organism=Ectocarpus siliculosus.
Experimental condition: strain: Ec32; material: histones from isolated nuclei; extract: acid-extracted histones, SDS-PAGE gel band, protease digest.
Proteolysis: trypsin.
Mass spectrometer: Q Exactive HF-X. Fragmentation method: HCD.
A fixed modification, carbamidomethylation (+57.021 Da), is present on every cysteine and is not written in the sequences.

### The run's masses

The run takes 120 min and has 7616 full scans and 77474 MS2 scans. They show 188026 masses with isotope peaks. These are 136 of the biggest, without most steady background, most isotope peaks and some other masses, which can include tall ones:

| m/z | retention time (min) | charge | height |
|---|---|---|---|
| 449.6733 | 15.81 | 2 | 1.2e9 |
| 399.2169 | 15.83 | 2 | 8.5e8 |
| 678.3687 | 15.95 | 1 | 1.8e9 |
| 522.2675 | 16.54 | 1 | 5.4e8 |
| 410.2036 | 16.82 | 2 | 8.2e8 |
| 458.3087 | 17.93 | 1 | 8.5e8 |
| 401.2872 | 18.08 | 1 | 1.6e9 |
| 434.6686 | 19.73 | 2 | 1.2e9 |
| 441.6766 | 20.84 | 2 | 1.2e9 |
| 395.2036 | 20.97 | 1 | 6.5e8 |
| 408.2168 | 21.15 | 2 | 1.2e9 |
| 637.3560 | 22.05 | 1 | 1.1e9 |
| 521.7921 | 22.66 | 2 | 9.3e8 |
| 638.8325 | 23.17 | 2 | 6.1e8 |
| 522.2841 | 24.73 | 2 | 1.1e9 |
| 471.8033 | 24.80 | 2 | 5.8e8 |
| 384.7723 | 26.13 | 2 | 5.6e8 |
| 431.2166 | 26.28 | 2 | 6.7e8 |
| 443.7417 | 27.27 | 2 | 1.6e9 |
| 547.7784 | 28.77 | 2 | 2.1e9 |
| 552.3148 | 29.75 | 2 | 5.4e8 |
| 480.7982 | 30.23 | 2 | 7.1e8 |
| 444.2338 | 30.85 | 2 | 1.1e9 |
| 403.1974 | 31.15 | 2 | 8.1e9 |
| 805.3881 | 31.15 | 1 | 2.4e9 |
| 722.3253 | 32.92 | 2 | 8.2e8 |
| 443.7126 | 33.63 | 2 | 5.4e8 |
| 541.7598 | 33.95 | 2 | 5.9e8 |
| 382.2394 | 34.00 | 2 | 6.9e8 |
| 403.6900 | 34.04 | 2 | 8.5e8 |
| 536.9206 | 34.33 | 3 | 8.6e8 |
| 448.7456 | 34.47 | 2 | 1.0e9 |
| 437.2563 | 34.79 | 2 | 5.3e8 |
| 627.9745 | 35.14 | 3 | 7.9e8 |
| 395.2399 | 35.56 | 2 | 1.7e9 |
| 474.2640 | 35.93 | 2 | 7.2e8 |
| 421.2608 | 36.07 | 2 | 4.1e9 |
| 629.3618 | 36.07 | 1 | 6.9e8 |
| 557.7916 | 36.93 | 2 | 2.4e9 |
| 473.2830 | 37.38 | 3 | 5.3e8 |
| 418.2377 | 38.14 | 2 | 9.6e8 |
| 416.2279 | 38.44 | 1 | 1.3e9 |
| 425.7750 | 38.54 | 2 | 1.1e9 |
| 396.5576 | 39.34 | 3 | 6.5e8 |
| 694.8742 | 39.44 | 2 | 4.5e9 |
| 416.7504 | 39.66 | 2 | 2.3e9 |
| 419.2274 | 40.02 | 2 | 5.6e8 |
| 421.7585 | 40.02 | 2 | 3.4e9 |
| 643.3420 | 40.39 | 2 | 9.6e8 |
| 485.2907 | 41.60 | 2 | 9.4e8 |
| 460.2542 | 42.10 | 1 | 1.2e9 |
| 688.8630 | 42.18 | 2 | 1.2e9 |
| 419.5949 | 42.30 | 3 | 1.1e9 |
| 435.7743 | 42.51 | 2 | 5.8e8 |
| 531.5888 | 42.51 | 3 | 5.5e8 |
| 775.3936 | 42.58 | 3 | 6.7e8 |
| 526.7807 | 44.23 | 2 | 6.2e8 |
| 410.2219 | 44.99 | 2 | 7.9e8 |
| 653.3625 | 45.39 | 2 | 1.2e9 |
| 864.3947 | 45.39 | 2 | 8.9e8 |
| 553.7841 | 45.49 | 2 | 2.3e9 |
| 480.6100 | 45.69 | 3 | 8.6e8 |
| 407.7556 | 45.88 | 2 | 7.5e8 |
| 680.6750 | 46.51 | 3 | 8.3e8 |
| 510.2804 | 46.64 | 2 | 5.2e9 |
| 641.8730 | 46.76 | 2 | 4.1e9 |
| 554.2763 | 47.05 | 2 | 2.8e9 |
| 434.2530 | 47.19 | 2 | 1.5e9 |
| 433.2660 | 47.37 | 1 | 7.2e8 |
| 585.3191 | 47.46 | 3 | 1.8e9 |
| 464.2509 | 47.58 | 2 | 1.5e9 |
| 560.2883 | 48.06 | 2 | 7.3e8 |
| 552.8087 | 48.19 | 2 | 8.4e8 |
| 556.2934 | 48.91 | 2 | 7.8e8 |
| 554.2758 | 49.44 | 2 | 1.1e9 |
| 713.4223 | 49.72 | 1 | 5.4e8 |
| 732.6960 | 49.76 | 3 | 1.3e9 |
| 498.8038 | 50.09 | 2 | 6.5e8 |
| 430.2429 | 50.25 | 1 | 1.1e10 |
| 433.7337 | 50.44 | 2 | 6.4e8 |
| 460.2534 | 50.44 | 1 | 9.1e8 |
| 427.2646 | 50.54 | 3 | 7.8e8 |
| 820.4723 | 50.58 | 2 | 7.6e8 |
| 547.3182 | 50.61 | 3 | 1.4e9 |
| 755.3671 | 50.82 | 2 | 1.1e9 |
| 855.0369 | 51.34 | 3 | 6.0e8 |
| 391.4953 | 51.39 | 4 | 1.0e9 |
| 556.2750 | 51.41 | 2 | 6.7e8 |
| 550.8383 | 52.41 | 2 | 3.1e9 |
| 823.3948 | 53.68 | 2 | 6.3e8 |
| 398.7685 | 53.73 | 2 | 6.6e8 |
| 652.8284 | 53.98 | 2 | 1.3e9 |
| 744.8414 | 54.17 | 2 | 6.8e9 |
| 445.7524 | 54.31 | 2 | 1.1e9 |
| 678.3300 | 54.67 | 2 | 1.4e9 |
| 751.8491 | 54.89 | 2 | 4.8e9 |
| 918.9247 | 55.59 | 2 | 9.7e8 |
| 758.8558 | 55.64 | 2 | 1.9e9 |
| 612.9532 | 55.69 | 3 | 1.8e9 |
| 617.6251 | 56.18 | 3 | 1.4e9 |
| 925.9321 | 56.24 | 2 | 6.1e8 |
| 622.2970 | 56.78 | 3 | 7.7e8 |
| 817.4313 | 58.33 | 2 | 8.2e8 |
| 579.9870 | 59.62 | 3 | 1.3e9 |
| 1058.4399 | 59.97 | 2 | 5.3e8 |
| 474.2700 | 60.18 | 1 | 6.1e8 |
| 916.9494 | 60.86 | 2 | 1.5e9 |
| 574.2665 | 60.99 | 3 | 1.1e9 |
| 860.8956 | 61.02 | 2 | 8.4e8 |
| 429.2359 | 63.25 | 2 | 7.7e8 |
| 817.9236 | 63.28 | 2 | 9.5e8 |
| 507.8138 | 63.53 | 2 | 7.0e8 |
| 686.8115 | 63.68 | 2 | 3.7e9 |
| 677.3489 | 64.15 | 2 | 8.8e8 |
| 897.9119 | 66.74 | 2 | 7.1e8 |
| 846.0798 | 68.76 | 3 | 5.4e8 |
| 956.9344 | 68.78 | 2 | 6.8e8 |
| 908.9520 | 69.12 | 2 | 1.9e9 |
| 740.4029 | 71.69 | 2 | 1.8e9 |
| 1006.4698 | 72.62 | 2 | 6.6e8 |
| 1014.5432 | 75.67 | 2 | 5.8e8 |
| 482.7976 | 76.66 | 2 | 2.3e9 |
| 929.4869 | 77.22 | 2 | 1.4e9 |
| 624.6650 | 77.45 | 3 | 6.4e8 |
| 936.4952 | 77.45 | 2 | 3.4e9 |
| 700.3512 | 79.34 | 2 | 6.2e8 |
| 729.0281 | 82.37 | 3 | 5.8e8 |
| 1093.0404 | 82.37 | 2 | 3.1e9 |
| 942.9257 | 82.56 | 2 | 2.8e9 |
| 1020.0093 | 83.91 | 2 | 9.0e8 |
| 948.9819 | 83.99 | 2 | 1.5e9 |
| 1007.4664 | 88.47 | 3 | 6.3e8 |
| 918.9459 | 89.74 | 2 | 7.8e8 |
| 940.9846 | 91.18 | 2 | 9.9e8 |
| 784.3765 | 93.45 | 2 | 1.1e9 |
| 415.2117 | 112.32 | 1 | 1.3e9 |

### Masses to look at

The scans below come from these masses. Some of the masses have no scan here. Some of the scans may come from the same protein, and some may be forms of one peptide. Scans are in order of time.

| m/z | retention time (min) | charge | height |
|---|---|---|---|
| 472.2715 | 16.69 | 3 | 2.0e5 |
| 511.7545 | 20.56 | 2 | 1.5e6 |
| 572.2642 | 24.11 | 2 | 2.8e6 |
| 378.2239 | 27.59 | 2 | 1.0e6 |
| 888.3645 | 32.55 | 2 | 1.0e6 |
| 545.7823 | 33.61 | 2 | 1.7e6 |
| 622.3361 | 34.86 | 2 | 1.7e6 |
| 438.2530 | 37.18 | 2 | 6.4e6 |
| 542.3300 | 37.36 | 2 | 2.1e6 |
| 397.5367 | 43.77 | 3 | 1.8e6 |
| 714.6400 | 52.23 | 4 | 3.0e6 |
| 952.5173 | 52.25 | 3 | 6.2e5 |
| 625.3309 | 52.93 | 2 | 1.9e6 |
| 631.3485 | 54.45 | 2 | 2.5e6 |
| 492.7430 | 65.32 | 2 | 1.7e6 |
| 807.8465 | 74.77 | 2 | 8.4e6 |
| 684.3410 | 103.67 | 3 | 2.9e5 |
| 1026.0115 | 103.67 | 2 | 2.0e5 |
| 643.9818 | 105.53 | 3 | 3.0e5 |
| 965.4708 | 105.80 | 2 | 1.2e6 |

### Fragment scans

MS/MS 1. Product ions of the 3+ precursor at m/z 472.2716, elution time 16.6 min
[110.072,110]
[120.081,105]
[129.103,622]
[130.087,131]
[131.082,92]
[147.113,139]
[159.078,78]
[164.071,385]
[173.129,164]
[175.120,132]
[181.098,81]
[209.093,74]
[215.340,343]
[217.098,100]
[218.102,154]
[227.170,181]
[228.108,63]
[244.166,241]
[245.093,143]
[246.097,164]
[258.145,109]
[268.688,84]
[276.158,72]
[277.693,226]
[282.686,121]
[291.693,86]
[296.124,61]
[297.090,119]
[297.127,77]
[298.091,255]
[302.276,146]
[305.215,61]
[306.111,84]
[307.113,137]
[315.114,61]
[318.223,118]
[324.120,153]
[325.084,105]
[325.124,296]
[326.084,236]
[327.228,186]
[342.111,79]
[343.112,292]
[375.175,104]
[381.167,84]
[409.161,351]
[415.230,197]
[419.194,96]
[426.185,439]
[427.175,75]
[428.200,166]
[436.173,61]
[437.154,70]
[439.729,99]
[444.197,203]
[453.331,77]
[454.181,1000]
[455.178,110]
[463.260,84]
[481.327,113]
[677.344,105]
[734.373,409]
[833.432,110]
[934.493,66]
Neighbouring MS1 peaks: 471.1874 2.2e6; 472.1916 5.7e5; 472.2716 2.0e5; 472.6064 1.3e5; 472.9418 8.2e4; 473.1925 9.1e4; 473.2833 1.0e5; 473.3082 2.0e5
Assignment: RKPVTVGSGKEEK
Confidence in the match: good, 90%
Lower-ranked matches: none
Source protein: Type II topoisomerase (TOP2, D8LST7)
Assignments: y1-H2O+ (129.103); y7+ (734.373); y1+ (147.113); y1-NH3+ (130.087); b5-H2O++ (282.686); b4+ (481.327); y8+ (833.432); y2-H2O+ (258.145); y6+ (677.344); b5++ (291.693); a4+ (453.331); y2+ (276.158); y9+ (934.493)

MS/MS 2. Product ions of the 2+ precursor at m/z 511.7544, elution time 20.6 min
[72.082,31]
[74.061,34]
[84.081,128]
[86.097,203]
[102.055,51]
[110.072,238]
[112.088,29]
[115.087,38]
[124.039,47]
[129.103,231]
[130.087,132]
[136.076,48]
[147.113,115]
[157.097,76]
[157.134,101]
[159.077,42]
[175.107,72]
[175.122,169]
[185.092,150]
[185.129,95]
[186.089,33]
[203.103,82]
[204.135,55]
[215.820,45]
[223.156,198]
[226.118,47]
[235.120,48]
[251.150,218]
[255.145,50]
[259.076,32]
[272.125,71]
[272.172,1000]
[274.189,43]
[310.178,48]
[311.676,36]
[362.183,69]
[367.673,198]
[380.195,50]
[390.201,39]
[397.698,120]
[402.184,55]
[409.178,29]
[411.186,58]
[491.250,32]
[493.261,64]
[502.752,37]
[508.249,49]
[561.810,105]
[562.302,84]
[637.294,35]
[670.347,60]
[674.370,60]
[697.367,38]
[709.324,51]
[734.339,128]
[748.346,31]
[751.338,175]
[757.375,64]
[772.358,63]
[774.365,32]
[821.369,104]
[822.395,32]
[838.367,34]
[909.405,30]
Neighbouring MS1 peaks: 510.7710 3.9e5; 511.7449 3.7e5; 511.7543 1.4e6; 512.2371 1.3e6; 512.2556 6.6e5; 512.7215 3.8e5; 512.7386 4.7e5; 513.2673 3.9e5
Assignment: HLEANADPR
Confidence in the match: firm, 99%
Lower-ranked matches: none
Source protein: Rab11D, RAB family GTPase (Rab11D, D8LCK0)
Assignments: y2+ (272.172); H immonium (110.072); b2+ (251.150); L/I immonium (86.097); a2+ (223.156); b7+ (751.338); y1+ (175.122); b3-H2O+ (362.183); y7+ (772.358); E immonium (102.055); b3+ (380.195); y2-NH3+ (255.145); b4++ (226.118); precursor-H2O++ (502.752); int(AN) (186.089); R-NH3 immonium (112.088)

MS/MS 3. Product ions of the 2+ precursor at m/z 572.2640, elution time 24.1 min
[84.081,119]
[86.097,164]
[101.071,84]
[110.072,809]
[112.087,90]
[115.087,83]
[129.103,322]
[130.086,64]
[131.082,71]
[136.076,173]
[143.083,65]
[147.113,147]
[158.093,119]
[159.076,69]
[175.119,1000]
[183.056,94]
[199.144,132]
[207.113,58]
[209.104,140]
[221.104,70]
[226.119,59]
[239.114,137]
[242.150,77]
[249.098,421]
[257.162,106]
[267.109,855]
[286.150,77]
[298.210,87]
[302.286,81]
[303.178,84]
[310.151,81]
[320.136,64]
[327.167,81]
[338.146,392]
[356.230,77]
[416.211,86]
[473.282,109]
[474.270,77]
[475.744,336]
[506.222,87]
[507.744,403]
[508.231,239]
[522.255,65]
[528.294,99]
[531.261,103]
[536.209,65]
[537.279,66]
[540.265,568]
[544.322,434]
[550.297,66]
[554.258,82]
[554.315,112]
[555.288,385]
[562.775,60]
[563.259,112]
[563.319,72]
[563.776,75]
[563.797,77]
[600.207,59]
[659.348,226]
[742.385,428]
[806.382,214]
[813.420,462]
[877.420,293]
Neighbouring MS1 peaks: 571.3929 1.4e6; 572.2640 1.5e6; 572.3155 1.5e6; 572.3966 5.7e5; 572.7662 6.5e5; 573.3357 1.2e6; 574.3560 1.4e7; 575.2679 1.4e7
Assignment: (ac)-SHAM(ox)DAGIQR
Confidence in the match: firm, 99%
Lower-ranked matches: none
Source protein: Arf-GAP domain-containing protein (Esi_0018_0046, D7FNH5)
Assignments: y1+ (175.119); b2+ (267.109); H immonium (110.072); precursor-CH4SO++ (540.265); y8-CH4SO+ (813.420); y5+ (544.322); y7-CH4SO+ (742.385); b2-H2O+ (249.098); y9++ (507.744); b3+ (338.146); y9-CH4SO++ (475.744); y8+ (877.420); y6+ (659.348); y7+ (806.382); L/I immonium (86.097); int(HA) (209.104); a2+ (239.114); y1-NH3+ (158.093); precursor-H2O++ (563.259); y4+ (473.282); R-NH3 immonium (112.087); y2+ (303.178); Q immonium (101.071); a3+ (310.151); y2-NH3+ (286.150); int(IQ) (242.150); b5-CH4SO+ (536.209); b3-H2O+ (320.136); b5+ (600.207)

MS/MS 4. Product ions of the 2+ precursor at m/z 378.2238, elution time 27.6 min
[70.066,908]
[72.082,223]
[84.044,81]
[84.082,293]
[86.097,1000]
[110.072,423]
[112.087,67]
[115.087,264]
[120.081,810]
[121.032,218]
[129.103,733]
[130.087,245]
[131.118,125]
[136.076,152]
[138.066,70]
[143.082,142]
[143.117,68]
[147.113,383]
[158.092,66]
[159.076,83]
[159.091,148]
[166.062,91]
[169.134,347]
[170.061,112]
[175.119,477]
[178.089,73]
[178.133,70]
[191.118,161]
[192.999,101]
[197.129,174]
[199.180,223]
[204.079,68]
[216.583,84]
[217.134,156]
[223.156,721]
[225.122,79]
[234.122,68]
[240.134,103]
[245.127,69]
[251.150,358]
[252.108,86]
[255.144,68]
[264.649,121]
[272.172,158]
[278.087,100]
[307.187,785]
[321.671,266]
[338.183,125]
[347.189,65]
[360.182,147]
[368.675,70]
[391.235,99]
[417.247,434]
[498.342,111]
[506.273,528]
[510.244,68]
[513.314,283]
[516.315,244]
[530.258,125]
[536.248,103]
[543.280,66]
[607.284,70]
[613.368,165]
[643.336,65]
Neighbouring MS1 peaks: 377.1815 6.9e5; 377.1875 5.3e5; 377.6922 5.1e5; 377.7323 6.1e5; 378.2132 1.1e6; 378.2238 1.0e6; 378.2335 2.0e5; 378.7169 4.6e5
Assignment: AAPVLER
Confidence in the match: good, 90%
Lower-ranked matches: none
Source protein: PAP fibrillin (Esi_0133_0022, D7FJD3)
Assignments: L/I immonium (86.097); P immonium (70.066); y5++ (307.187); y1+ (175.119); y3+ (417.247); a2+ (115.087); y4+ (516.315); V immonium (72.082); y5+ (613.368); b2+ (143.082); b3+ (240.134); E-H2O immonium (84.044); R-NH3 immonium (112.087); y1-NH3+ (158.092)

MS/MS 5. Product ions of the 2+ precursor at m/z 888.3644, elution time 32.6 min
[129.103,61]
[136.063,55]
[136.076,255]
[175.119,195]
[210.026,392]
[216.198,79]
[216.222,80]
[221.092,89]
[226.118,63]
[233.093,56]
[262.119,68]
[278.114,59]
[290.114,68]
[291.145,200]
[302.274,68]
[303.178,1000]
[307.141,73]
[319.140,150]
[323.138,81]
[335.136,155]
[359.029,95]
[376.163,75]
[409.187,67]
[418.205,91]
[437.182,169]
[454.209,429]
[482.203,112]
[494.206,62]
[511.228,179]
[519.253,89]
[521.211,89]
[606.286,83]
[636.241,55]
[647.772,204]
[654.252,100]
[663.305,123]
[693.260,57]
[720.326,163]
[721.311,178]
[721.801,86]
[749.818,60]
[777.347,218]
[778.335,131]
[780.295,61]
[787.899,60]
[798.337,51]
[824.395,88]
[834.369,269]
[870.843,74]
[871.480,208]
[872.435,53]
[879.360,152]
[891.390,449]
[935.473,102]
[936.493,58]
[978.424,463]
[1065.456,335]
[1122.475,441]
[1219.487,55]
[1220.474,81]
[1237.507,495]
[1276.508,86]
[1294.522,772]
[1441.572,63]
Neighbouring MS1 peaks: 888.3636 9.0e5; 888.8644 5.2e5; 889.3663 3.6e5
Assignment: YGGGFGN(deam)GSSGGGGGSTDQR
Confidence in the match: firm, 99%
Lower-ranked matches: none
Source protein: Arf-GAP domain-containing protein (Esi_0018_0046, D7FNH5)
Assignments: y2+ (303.178); y15+ (1294.522); y14+ (1237.507); y11+ (978.424); y10+ (891.390); y13+ (1122.475); a5+ (454.209); y12+ (1065.456); y9+ (834.369); Y immonium (136.076); y8+ (777.347); y15++ (647.772); y1+ (175.119); y7+ (720.326); b4+ (335.136); precursor-H2O++ (879.360); int(GGGF) (319.140); y6+ (663.305); b5+ (482.203); b7+ (654.252); y3+ (418.205); b6-H2O+ (521.211); b2+ (221.092); y4+ (519.253); y15-H2O+ (1276.508); y5+ (606.286); y14-NH3+ (1220.474); a4+ (307.141); int(GGF) (262.119); b9-H2O+ (780.295); y17++ (749.818); b3+ (278.114); b8-H2O+ (693.260); b7-H2O+ (636.241); y14-H2O+ (1219.487)

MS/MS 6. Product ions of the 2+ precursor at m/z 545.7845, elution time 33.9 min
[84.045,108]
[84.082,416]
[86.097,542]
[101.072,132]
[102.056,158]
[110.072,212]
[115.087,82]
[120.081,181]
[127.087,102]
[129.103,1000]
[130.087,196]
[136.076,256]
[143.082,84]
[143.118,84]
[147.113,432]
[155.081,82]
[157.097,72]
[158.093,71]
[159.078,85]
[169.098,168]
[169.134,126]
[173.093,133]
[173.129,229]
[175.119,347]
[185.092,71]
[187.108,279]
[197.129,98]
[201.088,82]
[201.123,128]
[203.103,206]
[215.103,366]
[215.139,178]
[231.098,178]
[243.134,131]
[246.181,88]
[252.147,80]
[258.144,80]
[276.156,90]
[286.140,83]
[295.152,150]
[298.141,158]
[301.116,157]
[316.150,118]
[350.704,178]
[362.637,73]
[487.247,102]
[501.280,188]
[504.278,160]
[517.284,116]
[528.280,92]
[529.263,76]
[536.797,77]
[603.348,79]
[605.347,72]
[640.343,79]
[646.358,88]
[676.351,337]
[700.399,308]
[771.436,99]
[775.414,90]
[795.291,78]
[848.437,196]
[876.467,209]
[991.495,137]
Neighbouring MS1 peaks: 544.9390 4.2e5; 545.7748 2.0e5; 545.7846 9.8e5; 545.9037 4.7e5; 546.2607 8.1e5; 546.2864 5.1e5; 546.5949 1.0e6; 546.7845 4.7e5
Assignment: VDTVEGTIEK
Confidence in the match: firm, 99%
Lower-ranked matches: none
Source protein: Lignostilbene-alpha beta-dioxygenase (Esi_0155_0052, D8LG19)
Assignments: y1-H2O+ (129.103); L/I immonium (86.097); y1+ (147.113); K-NH3 immonium (84.082); b2+ (215.103); y6+ (676.351); a2+ (187.108); y8+ (876.467); y1-NH3+ (130.087); b3-H2O+ (298.141); E immonium (102.056); y9+ (991.495); b3+ (316.150); E-H2O immonium (84.045); y9-H2O++ (487.247); y2+ (276.156); y7+ (775.414); int(VEG) (286.140); y2-H2O+ (258.144)
Likely interfering peptide: AKDM(ox)DM(ox)AAAPVELSR (3+), giving y1+ (175.119); y4+ (504.278); y5+ (603.348); y6+ (700.399); y7+ (771.436)

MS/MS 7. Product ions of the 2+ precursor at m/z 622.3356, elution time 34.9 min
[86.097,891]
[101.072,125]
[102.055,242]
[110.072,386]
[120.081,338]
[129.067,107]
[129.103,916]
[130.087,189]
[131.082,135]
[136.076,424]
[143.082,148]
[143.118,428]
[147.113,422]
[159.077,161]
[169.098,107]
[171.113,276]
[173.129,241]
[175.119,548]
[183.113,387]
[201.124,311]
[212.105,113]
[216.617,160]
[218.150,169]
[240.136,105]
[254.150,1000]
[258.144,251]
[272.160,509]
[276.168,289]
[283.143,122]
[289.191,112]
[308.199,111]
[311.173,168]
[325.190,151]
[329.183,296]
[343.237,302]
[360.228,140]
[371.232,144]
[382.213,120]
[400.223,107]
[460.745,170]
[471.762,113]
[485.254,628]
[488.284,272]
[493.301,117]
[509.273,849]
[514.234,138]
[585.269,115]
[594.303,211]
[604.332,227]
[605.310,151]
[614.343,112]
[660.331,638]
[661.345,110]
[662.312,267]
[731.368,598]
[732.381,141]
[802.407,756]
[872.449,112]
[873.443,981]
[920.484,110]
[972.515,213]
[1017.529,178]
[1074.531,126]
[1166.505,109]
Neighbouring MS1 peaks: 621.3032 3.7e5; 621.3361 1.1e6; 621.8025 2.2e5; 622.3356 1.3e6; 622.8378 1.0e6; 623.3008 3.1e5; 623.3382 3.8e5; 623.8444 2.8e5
Assignment: LSAVAAAGDGAAAAK
Confidence in the match: firm, 99%
Lower-ranked matches: none
Source protein: riboflavin kinase (Esi_0174_0057, D8LGN9)
Assignments: b3-H2O+ (254.150); y11+ (873.443); y1-H2O+ (129.103); L/I immonium (86.097); y10+ (802.407); y8+ (660.331); y9+ (731.368); b3+ (272.160); int(AV-CO) (143.118); y1+ (147.113); b2-H2O+ (183.113); b2+ (201.124); a4+ (343.237); int(SAVA) (329.183); int(AV) (171.113); y6+ (488.284); int(SAV) (258.144); a2+ (173.129); y12+ (972.515); y1-NH3+ (130.087); y2+ (218.150); int(SA) (159.077); int(AA) (143.082); b4+ (371.232); y4+ (360.228); int(SA-CO) (131.082); int(AG-CO) (101.072); y3+ (289.191); int(AG) (129.067); int(SAV-H2O) (240.136)

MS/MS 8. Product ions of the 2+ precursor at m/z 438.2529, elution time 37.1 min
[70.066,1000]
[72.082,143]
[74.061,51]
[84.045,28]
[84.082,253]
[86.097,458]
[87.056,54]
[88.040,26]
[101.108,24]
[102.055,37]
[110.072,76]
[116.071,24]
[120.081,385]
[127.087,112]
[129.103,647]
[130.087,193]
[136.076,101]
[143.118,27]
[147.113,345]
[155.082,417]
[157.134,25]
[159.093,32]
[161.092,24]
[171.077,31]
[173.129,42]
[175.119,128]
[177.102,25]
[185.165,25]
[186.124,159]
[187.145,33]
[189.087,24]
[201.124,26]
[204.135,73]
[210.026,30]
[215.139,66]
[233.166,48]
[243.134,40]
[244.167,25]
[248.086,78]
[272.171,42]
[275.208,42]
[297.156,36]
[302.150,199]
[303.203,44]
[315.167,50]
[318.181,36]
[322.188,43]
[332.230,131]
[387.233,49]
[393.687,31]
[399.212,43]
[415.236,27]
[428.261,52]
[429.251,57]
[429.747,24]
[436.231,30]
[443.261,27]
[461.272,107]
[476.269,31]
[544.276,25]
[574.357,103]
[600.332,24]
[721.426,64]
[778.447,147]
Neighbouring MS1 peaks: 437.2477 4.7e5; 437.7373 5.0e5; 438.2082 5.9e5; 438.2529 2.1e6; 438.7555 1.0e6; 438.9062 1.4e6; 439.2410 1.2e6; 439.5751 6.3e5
Assignment: no peptide assigned

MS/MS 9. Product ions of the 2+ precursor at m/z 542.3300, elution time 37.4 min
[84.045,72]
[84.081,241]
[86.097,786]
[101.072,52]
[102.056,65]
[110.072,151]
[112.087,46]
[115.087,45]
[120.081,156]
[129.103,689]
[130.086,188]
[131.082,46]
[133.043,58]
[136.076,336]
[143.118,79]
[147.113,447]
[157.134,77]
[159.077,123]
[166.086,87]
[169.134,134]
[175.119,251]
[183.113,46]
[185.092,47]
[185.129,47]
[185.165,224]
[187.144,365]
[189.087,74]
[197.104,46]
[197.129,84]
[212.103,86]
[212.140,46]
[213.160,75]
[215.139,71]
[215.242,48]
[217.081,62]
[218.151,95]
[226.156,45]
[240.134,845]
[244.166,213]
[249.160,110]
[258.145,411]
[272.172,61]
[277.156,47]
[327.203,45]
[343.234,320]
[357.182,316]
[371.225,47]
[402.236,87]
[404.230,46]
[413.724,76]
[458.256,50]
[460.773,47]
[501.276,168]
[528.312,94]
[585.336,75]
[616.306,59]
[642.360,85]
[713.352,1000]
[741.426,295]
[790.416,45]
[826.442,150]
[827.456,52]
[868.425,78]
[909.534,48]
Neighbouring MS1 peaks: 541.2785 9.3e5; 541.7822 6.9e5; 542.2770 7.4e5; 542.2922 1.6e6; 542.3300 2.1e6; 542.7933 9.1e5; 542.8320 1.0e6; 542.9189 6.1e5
Assignment: RITVDGVPVK
Confidence in the match: good, 90%
Lower-ranked matches: none
Source protein: Rab11D, RAB family GTPase (Rab11D, D8LCK0)
Assignments: L/I immonium (86.097); y1-H2O+ (129.103); y1+ (147.113); y3+ (343.234); b7+ (741.426); K-NH3 immonium (84.081); y1-NH3+ (130.086); b6+ (642.360); b5+ (585.336); y9-H2O+ (909.534); R-NH3 immonium (112.087)

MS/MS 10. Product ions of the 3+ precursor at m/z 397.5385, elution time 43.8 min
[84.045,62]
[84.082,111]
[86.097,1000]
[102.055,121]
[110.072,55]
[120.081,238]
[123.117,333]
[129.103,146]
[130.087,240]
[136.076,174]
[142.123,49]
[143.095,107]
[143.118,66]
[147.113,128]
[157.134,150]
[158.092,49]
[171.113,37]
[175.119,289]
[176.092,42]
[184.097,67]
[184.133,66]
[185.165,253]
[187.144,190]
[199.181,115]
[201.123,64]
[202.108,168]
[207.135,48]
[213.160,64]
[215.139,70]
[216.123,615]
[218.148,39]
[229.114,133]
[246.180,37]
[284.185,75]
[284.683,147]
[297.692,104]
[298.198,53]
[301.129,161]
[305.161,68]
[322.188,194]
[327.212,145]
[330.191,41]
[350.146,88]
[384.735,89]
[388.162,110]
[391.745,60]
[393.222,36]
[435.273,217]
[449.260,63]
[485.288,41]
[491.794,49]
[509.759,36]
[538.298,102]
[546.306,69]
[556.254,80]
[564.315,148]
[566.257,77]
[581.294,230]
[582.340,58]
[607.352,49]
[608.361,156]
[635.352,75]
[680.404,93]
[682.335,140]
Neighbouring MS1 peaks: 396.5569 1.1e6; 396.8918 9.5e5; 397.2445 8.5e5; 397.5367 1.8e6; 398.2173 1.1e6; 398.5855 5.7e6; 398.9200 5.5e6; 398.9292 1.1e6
Assignment: YHSPAAELFR
Confidence in the match: firm, 99%
Lower-ranked matches: none
Source protein: Arf-GAP domain-containing protein (Esi_0018_0046, D7FNH5)
Assignments: L/I immonium (86.097); y1+ (175.119); F immonium (120.081); y3+ (435.273); y2+ (322.188); Y immonium (136.076); b2+ (301.129); y4+ (564.315); E immonium (102.055); b3+ (388.162); b5+ (556.254); y5+ (635.352); y4-H2O+ (546.306); y2-NH3+ (305.161); E-H2O immonium (84.045); H immonium (110.072); y1-NH3+ (158.092); y7-H2O++ (393.222)

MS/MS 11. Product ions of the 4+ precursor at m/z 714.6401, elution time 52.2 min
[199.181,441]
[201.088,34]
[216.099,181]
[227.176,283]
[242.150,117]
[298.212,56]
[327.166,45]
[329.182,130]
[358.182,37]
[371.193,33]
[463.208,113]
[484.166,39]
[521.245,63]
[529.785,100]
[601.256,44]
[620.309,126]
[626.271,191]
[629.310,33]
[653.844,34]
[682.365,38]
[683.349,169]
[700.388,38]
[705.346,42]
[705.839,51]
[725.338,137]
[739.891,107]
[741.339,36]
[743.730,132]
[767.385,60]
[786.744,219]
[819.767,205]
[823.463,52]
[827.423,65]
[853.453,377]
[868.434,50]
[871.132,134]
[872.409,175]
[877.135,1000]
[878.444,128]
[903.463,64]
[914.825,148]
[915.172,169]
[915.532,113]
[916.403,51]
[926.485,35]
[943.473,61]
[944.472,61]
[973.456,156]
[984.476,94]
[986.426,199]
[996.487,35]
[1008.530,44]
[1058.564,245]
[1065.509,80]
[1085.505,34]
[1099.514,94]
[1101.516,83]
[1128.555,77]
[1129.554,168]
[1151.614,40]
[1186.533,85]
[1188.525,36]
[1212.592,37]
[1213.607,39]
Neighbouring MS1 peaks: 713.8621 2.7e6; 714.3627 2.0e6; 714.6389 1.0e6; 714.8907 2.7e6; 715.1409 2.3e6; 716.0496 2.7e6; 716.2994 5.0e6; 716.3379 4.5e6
Assignment: LLATVEGRPLPTELPQRPPPSSSGGGGGK
Confidence in the match: good, 90%
Lower-ranked matches: none
Source protein: Arf-GAP domain-containing protein (Esi_0018_0046, D7FNH5)
Assignments: y27+++ (877.135); a2+ (199.181); y26+++ (853.453); b2+ (227.176); y24+++ (786.744); y25+++ (819.767); y15++ (683.349); y28+++ (914.825); y23+++ (743.730); y16++ (739.891); y12+ (984.476); y19++ (903.463); b3+ (298.212); b8-NH3+ (823.463); y21++ (1008.530)

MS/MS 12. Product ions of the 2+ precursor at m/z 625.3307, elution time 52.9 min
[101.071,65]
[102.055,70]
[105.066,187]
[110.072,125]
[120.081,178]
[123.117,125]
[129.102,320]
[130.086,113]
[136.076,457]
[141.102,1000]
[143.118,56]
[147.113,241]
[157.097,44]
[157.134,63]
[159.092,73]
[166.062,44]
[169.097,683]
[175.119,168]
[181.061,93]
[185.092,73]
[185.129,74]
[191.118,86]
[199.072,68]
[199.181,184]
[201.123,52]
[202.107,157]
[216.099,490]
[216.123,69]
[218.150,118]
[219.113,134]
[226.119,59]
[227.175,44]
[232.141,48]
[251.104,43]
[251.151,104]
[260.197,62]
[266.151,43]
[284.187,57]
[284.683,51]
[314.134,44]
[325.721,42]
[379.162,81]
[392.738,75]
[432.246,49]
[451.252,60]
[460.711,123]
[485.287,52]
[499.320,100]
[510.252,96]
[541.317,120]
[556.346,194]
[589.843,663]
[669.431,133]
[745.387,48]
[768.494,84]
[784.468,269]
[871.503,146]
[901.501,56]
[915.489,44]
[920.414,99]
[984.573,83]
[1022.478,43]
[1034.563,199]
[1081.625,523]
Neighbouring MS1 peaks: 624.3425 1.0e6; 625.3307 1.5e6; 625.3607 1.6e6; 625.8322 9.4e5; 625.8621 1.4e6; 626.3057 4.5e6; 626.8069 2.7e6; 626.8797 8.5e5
Assignment: SQYSPQTLLGR
Confidence in the match: firm, 99%
Lower-ranked matches: none
Source protein: PAP fibrillin (Esi_0133_0022, D7FJD3)
Assignments: b2+ (216.099); Y immonium (136.076); y7+ (784.468); y9+ (1034.563); y1+ (175.119); y8+ (871.503); b3+ (379.162); y7++ (392.738); b2-NH3+ (199.072); Q immonium (101.071); y2+ (232.141)
Likely interfering peptide: APPSEVLGPALAK (2+), giving y1+ (147.113); b2+ (169.097); y2+ (218.150); b3+ (266.151); y6+ (556.346); y7+ (669.431); y8+ (768.494); y10+ (984.573); y11+ (1081.625)

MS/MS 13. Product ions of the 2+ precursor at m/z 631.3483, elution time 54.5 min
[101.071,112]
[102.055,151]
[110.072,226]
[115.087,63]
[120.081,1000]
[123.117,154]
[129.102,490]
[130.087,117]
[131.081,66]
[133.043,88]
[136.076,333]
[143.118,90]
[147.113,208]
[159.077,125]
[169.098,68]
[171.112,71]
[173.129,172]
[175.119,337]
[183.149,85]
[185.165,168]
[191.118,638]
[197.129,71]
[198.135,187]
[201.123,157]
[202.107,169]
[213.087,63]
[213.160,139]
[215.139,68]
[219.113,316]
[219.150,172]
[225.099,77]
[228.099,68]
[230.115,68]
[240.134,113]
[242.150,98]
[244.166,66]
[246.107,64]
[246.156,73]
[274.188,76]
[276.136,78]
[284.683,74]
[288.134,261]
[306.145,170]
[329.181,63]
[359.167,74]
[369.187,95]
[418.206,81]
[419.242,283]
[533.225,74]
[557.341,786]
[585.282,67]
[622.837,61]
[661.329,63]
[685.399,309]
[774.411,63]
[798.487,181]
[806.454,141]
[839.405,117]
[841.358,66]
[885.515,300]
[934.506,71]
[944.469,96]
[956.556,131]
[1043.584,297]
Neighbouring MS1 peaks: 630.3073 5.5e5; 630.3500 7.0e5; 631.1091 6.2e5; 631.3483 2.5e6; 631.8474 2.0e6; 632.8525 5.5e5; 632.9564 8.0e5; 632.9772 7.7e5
Assignment: AFSASLQPATLR
Confidence in the match: firm, 99%
Lower-ranked matches: none
Source protein: Uncharacterized protein (Esi_0094_0055, D7G914)
Assignments: F immonium (120.081); y5+ (557.341); a2+ (191.118); y1+ (175.119); b2+ (219.113); y6+ (685.399); y8+ (885.515); y10+ (1043.584); b3-H2O+ (288.134); y7+ (798.487); int(SL-CO) (173.129); b3+ (306.145); int(SL) (201.123); y9+ (956.556); int(SA) (159.077); Q immonium (101.071); int(LQ) (242.150); int(TL-H2O) (197.129); int(PA) (169.098); int(SAS-H2O) (228.099); int(TL) (215.139); int(SA-CO) (131.081); int(SAS) (246.107); int(SLQ) (329.181); precursor-NH3++ (622.837)

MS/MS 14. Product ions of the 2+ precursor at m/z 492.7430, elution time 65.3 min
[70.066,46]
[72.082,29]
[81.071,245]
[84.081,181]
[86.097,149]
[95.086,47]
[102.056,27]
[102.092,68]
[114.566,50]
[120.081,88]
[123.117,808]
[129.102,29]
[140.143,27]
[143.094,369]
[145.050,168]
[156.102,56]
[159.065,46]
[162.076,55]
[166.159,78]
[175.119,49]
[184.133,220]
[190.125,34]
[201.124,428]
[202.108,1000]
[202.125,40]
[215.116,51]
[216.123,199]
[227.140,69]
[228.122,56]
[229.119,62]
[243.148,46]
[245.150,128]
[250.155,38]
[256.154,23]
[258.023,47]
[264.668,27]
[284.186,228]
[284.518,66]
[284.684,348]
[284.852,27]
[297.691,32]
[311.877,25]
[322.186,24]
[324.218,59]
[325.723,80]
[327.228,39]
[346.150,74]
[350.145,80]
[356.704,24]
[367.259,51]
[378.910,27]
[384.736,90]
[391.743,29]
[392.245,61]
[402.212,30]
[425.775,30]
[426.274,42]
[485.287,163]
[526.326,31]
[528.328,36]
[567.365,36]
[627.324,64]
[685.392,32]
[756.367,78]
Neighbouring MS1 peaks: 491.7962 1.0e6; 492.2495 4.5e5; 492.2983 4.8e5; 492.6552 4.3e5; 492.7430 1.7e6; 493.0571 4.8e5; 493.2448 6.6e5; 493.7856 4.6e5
Assignment: DIEGTFFR
Confidence in the match: good, 90%
Lower-ranked matches: none
Source protein: Lignostilbene-alpha beta-dioxygenase (Esi_0155_0052, D8LG19)
Assignments: a2+ (201.124); L/I immonium (86.097); F immonium (120.081); y6+ (756.367); y5+ (627.324); b2+ (229.119); y1+ (175.119); a2+ isotope (202.125); E immonium (102.056); y2+ (322.186)

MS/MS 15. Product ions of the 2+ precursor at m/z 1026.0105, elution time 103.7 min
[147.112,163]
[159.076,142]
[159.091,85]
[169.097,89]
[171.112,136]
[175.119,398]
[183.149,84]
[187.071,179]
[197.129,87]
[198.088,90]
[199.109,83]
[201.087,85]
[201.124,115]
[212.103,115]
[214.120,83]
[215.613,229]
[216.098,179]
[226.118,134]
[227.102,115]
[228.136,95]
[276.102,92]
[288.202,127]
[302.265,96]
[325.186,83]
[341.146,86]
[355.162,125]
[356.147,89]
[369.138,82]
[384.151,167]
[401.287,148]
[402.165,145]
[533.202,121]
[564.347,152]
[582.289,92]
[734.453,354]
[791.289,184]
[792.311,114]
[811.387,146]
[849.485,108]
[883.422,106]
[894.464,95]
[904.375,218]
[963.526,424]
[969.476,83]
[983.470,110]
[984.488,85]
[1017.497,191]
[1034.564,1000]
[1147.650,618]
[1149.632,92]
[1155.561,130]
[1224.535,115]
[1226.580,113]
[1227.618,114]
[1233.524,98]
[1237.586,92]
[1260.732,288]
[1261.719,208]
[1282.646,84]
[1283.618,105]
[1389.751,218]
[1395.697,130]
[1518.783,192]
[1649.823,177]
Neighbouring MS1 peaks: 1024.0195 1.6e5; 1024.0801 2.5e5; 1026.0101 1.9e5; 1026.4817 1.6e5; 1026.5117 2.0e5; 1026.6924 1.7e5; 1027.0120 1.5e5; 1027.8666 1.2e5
Assignment: DASQMEELIANDGLYLIR
Confidence in the match: firm, 99%
Lower-ranked matches: none
Source protein: Uncharacterized protein (Esi_0094_0055, D7G914)
Assignments: y9+ (1034.564); y10+ (1147.650); y8+ (963.526); y1+ (175.119); y6+ (734.453); y11+ (1260.732); b8+ (904.375); precursor-NH3++ (1017.497); b7+ (791.289); b2+ (187.071); int(SQ) (216.098); b4-H2O+ (384.151); y4+ (564.347); y3+ (401.287); b4+ (402.165); a2+ (159.076); int(GL) (171.112); y2+ (288.202); b5+ (533.202); y7+ (849.485); int(SQ-H2O) (198.088)

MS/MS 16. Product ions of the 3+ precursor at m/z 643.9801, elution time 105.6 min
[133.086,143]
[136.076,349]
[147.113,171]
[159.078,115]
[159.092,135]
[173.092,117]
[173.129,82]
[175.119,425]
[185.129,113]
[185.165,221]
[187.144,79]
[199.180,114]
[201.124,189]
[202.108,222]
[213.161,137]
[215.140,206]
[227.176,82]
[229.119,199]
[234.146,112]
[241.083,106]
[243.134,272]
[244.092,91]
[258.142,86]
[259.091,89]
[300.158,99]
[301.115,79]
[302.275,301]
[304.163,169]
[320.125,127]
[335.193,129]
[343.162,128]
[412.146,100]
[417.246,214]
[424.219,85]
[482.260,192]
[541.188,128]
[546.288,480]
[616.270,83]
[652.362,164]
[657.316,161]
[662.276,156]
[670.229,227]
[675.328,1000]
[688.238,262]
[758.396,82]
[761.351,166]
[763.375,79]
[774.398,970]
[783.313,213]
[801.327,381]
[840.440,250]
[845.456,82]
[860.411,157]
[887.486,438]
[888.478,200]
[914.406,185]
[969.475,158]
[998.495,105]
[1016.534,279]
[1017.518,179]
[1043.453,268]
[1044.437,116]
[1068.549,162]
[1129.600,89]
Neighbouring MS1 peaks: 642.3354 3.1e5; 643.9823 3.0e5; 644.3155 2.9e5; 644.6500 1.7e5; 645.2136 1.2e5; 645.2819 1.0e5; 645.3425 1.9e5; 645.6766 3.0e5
Assignment: EGDQEEILEIVEELER
Confidence in the match: firm, 99%
Lower-ranked matches: none
Source protein: PAP fibrillin (Esi_0133_0022, D7FJD3)
Assignments: y5+ (675.328); y6+ (774.398); y4+ (546.288); y7+ (887.486); y1+ (175.119); b7+ (801.327); y8+ (1016.534); int(EI) (243.134); b9+ (1043.453); b6+ (688.238); b6-H2O+ (670.229); int(IV-CO) (185.165); y3+ (417.246); b7-H2O+ (783.313); int(EI-CO) (215.140); int(VE) (229.119); int(VE-CO) (201.124); b8+ (914.406); y2+ (304.163); y5-H2O+ (657.316); int(IV) (213.161); b5-H2O+ (541.188); a2+ (159.078); int(IL-CO) (199.180); int(EE-H2O) (241.083); b4-H2O+ (412.146); int(DQ) (244.092); y9+ (1129.600); int(EE) (259.091); int(IL) (227.176); int(GDQ) (301.115)

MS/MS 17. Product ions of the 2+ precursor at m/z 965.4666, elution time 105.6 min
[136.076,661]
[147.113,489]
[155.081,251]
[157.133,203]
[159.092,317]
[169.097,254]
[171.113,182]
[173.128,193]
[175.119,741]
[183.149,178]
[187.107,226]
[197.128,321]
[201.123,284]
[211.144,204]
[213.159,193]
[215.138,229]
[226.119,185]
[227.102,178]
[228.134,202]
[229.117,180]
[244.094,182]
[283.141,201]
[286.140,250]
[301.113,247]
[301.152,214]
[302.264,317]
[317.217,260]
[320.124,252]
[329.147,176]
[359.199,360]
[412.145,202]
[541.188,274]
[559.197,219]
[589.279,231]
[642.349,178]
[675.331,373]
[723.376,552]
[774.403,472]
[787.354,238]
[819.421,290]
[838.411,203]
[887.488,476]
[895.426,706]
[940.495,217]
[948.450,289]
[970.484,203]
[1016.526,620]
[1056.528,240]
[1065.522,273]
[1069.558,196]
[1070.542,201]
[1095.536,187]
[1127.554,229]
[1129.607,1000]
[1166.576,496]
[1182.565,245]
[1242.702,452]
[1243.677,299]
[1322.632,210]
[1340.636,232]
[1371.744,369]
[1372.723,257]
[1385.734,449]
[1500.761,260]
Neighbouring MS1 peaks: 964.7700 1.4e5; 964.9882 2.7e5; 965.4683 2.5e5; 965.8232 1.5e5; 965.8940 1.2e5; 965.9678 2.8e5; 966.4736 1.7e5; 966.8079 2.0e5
Same neutral mass as scan 16, in a different charge state and at about the same time. Recurring here: scan 16's y1+, y5+, y6+, y7+, y8+ and y9+.
Assignment: EGDQEEILEIVEELER
Confidence in the match: firm, 99%
Lower-ranked matches: none
Source protein: PAP fibrillin (Esi_0133_0022, D7FJD3)
Assignments: y9+ (1129.607); y1+ (175.119); y8+ (1016.526); y7+ (887.488); y6+ (774.403); y10+ (1242.702); y5+ (675.331); y11+ (1371.744); b5-H2O+ (541.188); y12+ (1500.761); int(GDQ) (301.113); b5+ (559.197); b4-H2O+ (412.145)

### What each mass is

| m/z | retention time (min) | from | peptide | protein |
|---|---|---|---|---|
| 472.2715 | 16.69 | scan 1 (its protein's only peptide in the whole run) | RKPVTVGSGKEEK | TOP2 (rests on one peptide) |
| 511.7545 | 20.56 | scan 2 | HLEANADPR | Rab11D |
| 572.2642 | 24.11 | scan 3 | (ac)-SHAM(ox)DAGIQR | Arf-GAP domain-containing protein (D7FNH5) |
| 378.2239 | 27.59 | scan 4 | AAPVLER | PAP fibrillin (D7FJD3) |
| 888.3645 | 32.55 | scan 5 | YGGGFGN(deam)GSSGGGGGSTDQR | Arf-GAP domain-containing protein (D7FNH5) |
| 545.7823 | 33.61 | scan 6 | VDTVEGTIEK | Lignostilbene-alpha beta-dioxygenase (D8LG19) |
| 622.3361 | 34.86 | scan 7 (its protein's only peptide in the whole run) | LSAVAAAGDGAAAAK | riboflavin kinase (D8LGN9) (rests on one peptide) |
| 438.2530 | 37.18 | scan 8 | unassigned | - |
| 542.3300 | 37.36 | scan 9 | RITVDGVPVK | Rab11D |
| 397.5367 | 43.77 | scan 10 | YHSPAAELFR | Arf-GAP domain-containing protein (D7FNH5) |
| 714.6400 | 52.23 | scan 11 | LLATVEGRPLPTELPQRPPPSSSGGGGGK | Arf-GAP domain-containing protein (D7FNH5) |
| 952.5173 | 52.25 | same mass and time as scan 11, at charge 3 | LLATVEGRPLPTELPQRPPPSSSGGGGGK | Arf-GAP domain-containing protein (D7FNH5) |
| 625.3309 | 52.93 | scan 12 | SQYSPQTLLGR | PAP fibrillin (D7FJD3) |
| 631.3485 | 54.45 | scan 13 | AFSASLQPATLR | Uncharacterized protein (D7G914) |
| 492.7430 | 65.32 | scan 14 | DIEGTFFR | Lignostilbene-alpha beta-dioxygenase (D8LG19) |
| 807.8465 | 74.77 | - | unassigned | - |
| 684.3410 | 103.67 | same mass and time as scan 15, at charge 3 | DASQMEELIANDGLYLIR | Uncharacterized protein (D7G914) |
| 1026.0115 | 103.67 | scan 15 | DASQMEELIANDGLYLIR | Uncharacterized protein (D7G914) |
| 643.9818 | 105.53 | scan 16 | EGDQEEILEIVEELER | PAP fibrillin (D7FJD3) |
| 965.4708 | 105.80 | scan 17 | EGDQEEILEIVEELER | PAP fibrillin (D7FJD3) |

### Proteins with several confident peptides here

- Scans 2 and 9: 2 peptides of Rab11D, RAB family GTPase (Rab11D, D8LCK0). These scans cover residues 47-56 and 103-111 of its 144 residues.
- Scans 3, 5, 10 and 11: 4 peptides of Arf-GAP domain-containing protein (Esi_0018_0046, D7FNH5). These scans cover residues 2-11, 102-111 and 114-162 of its 482 residues.
- Scans 4, 12, 16 and 17: 3 peptides of PAP fibrillin (Esi_0133_0022, D7FJD3). These scans cover residues 102-117, 184-190 and 220-230 of its 279 residues.
- Scans 6 and 14: 2 peptides of Lignostilbene-alpha beta-dioxygenase (Esi_0155_0052, D8LG19). These scans cover residues 11-18 and 369-378 of its 424 residues.
- Scans 13 and 15: 2 peptides of Uncharacterized protein (Esi_0094_0055, D7G914). These scans cover residues 52-81 of its 232 residues.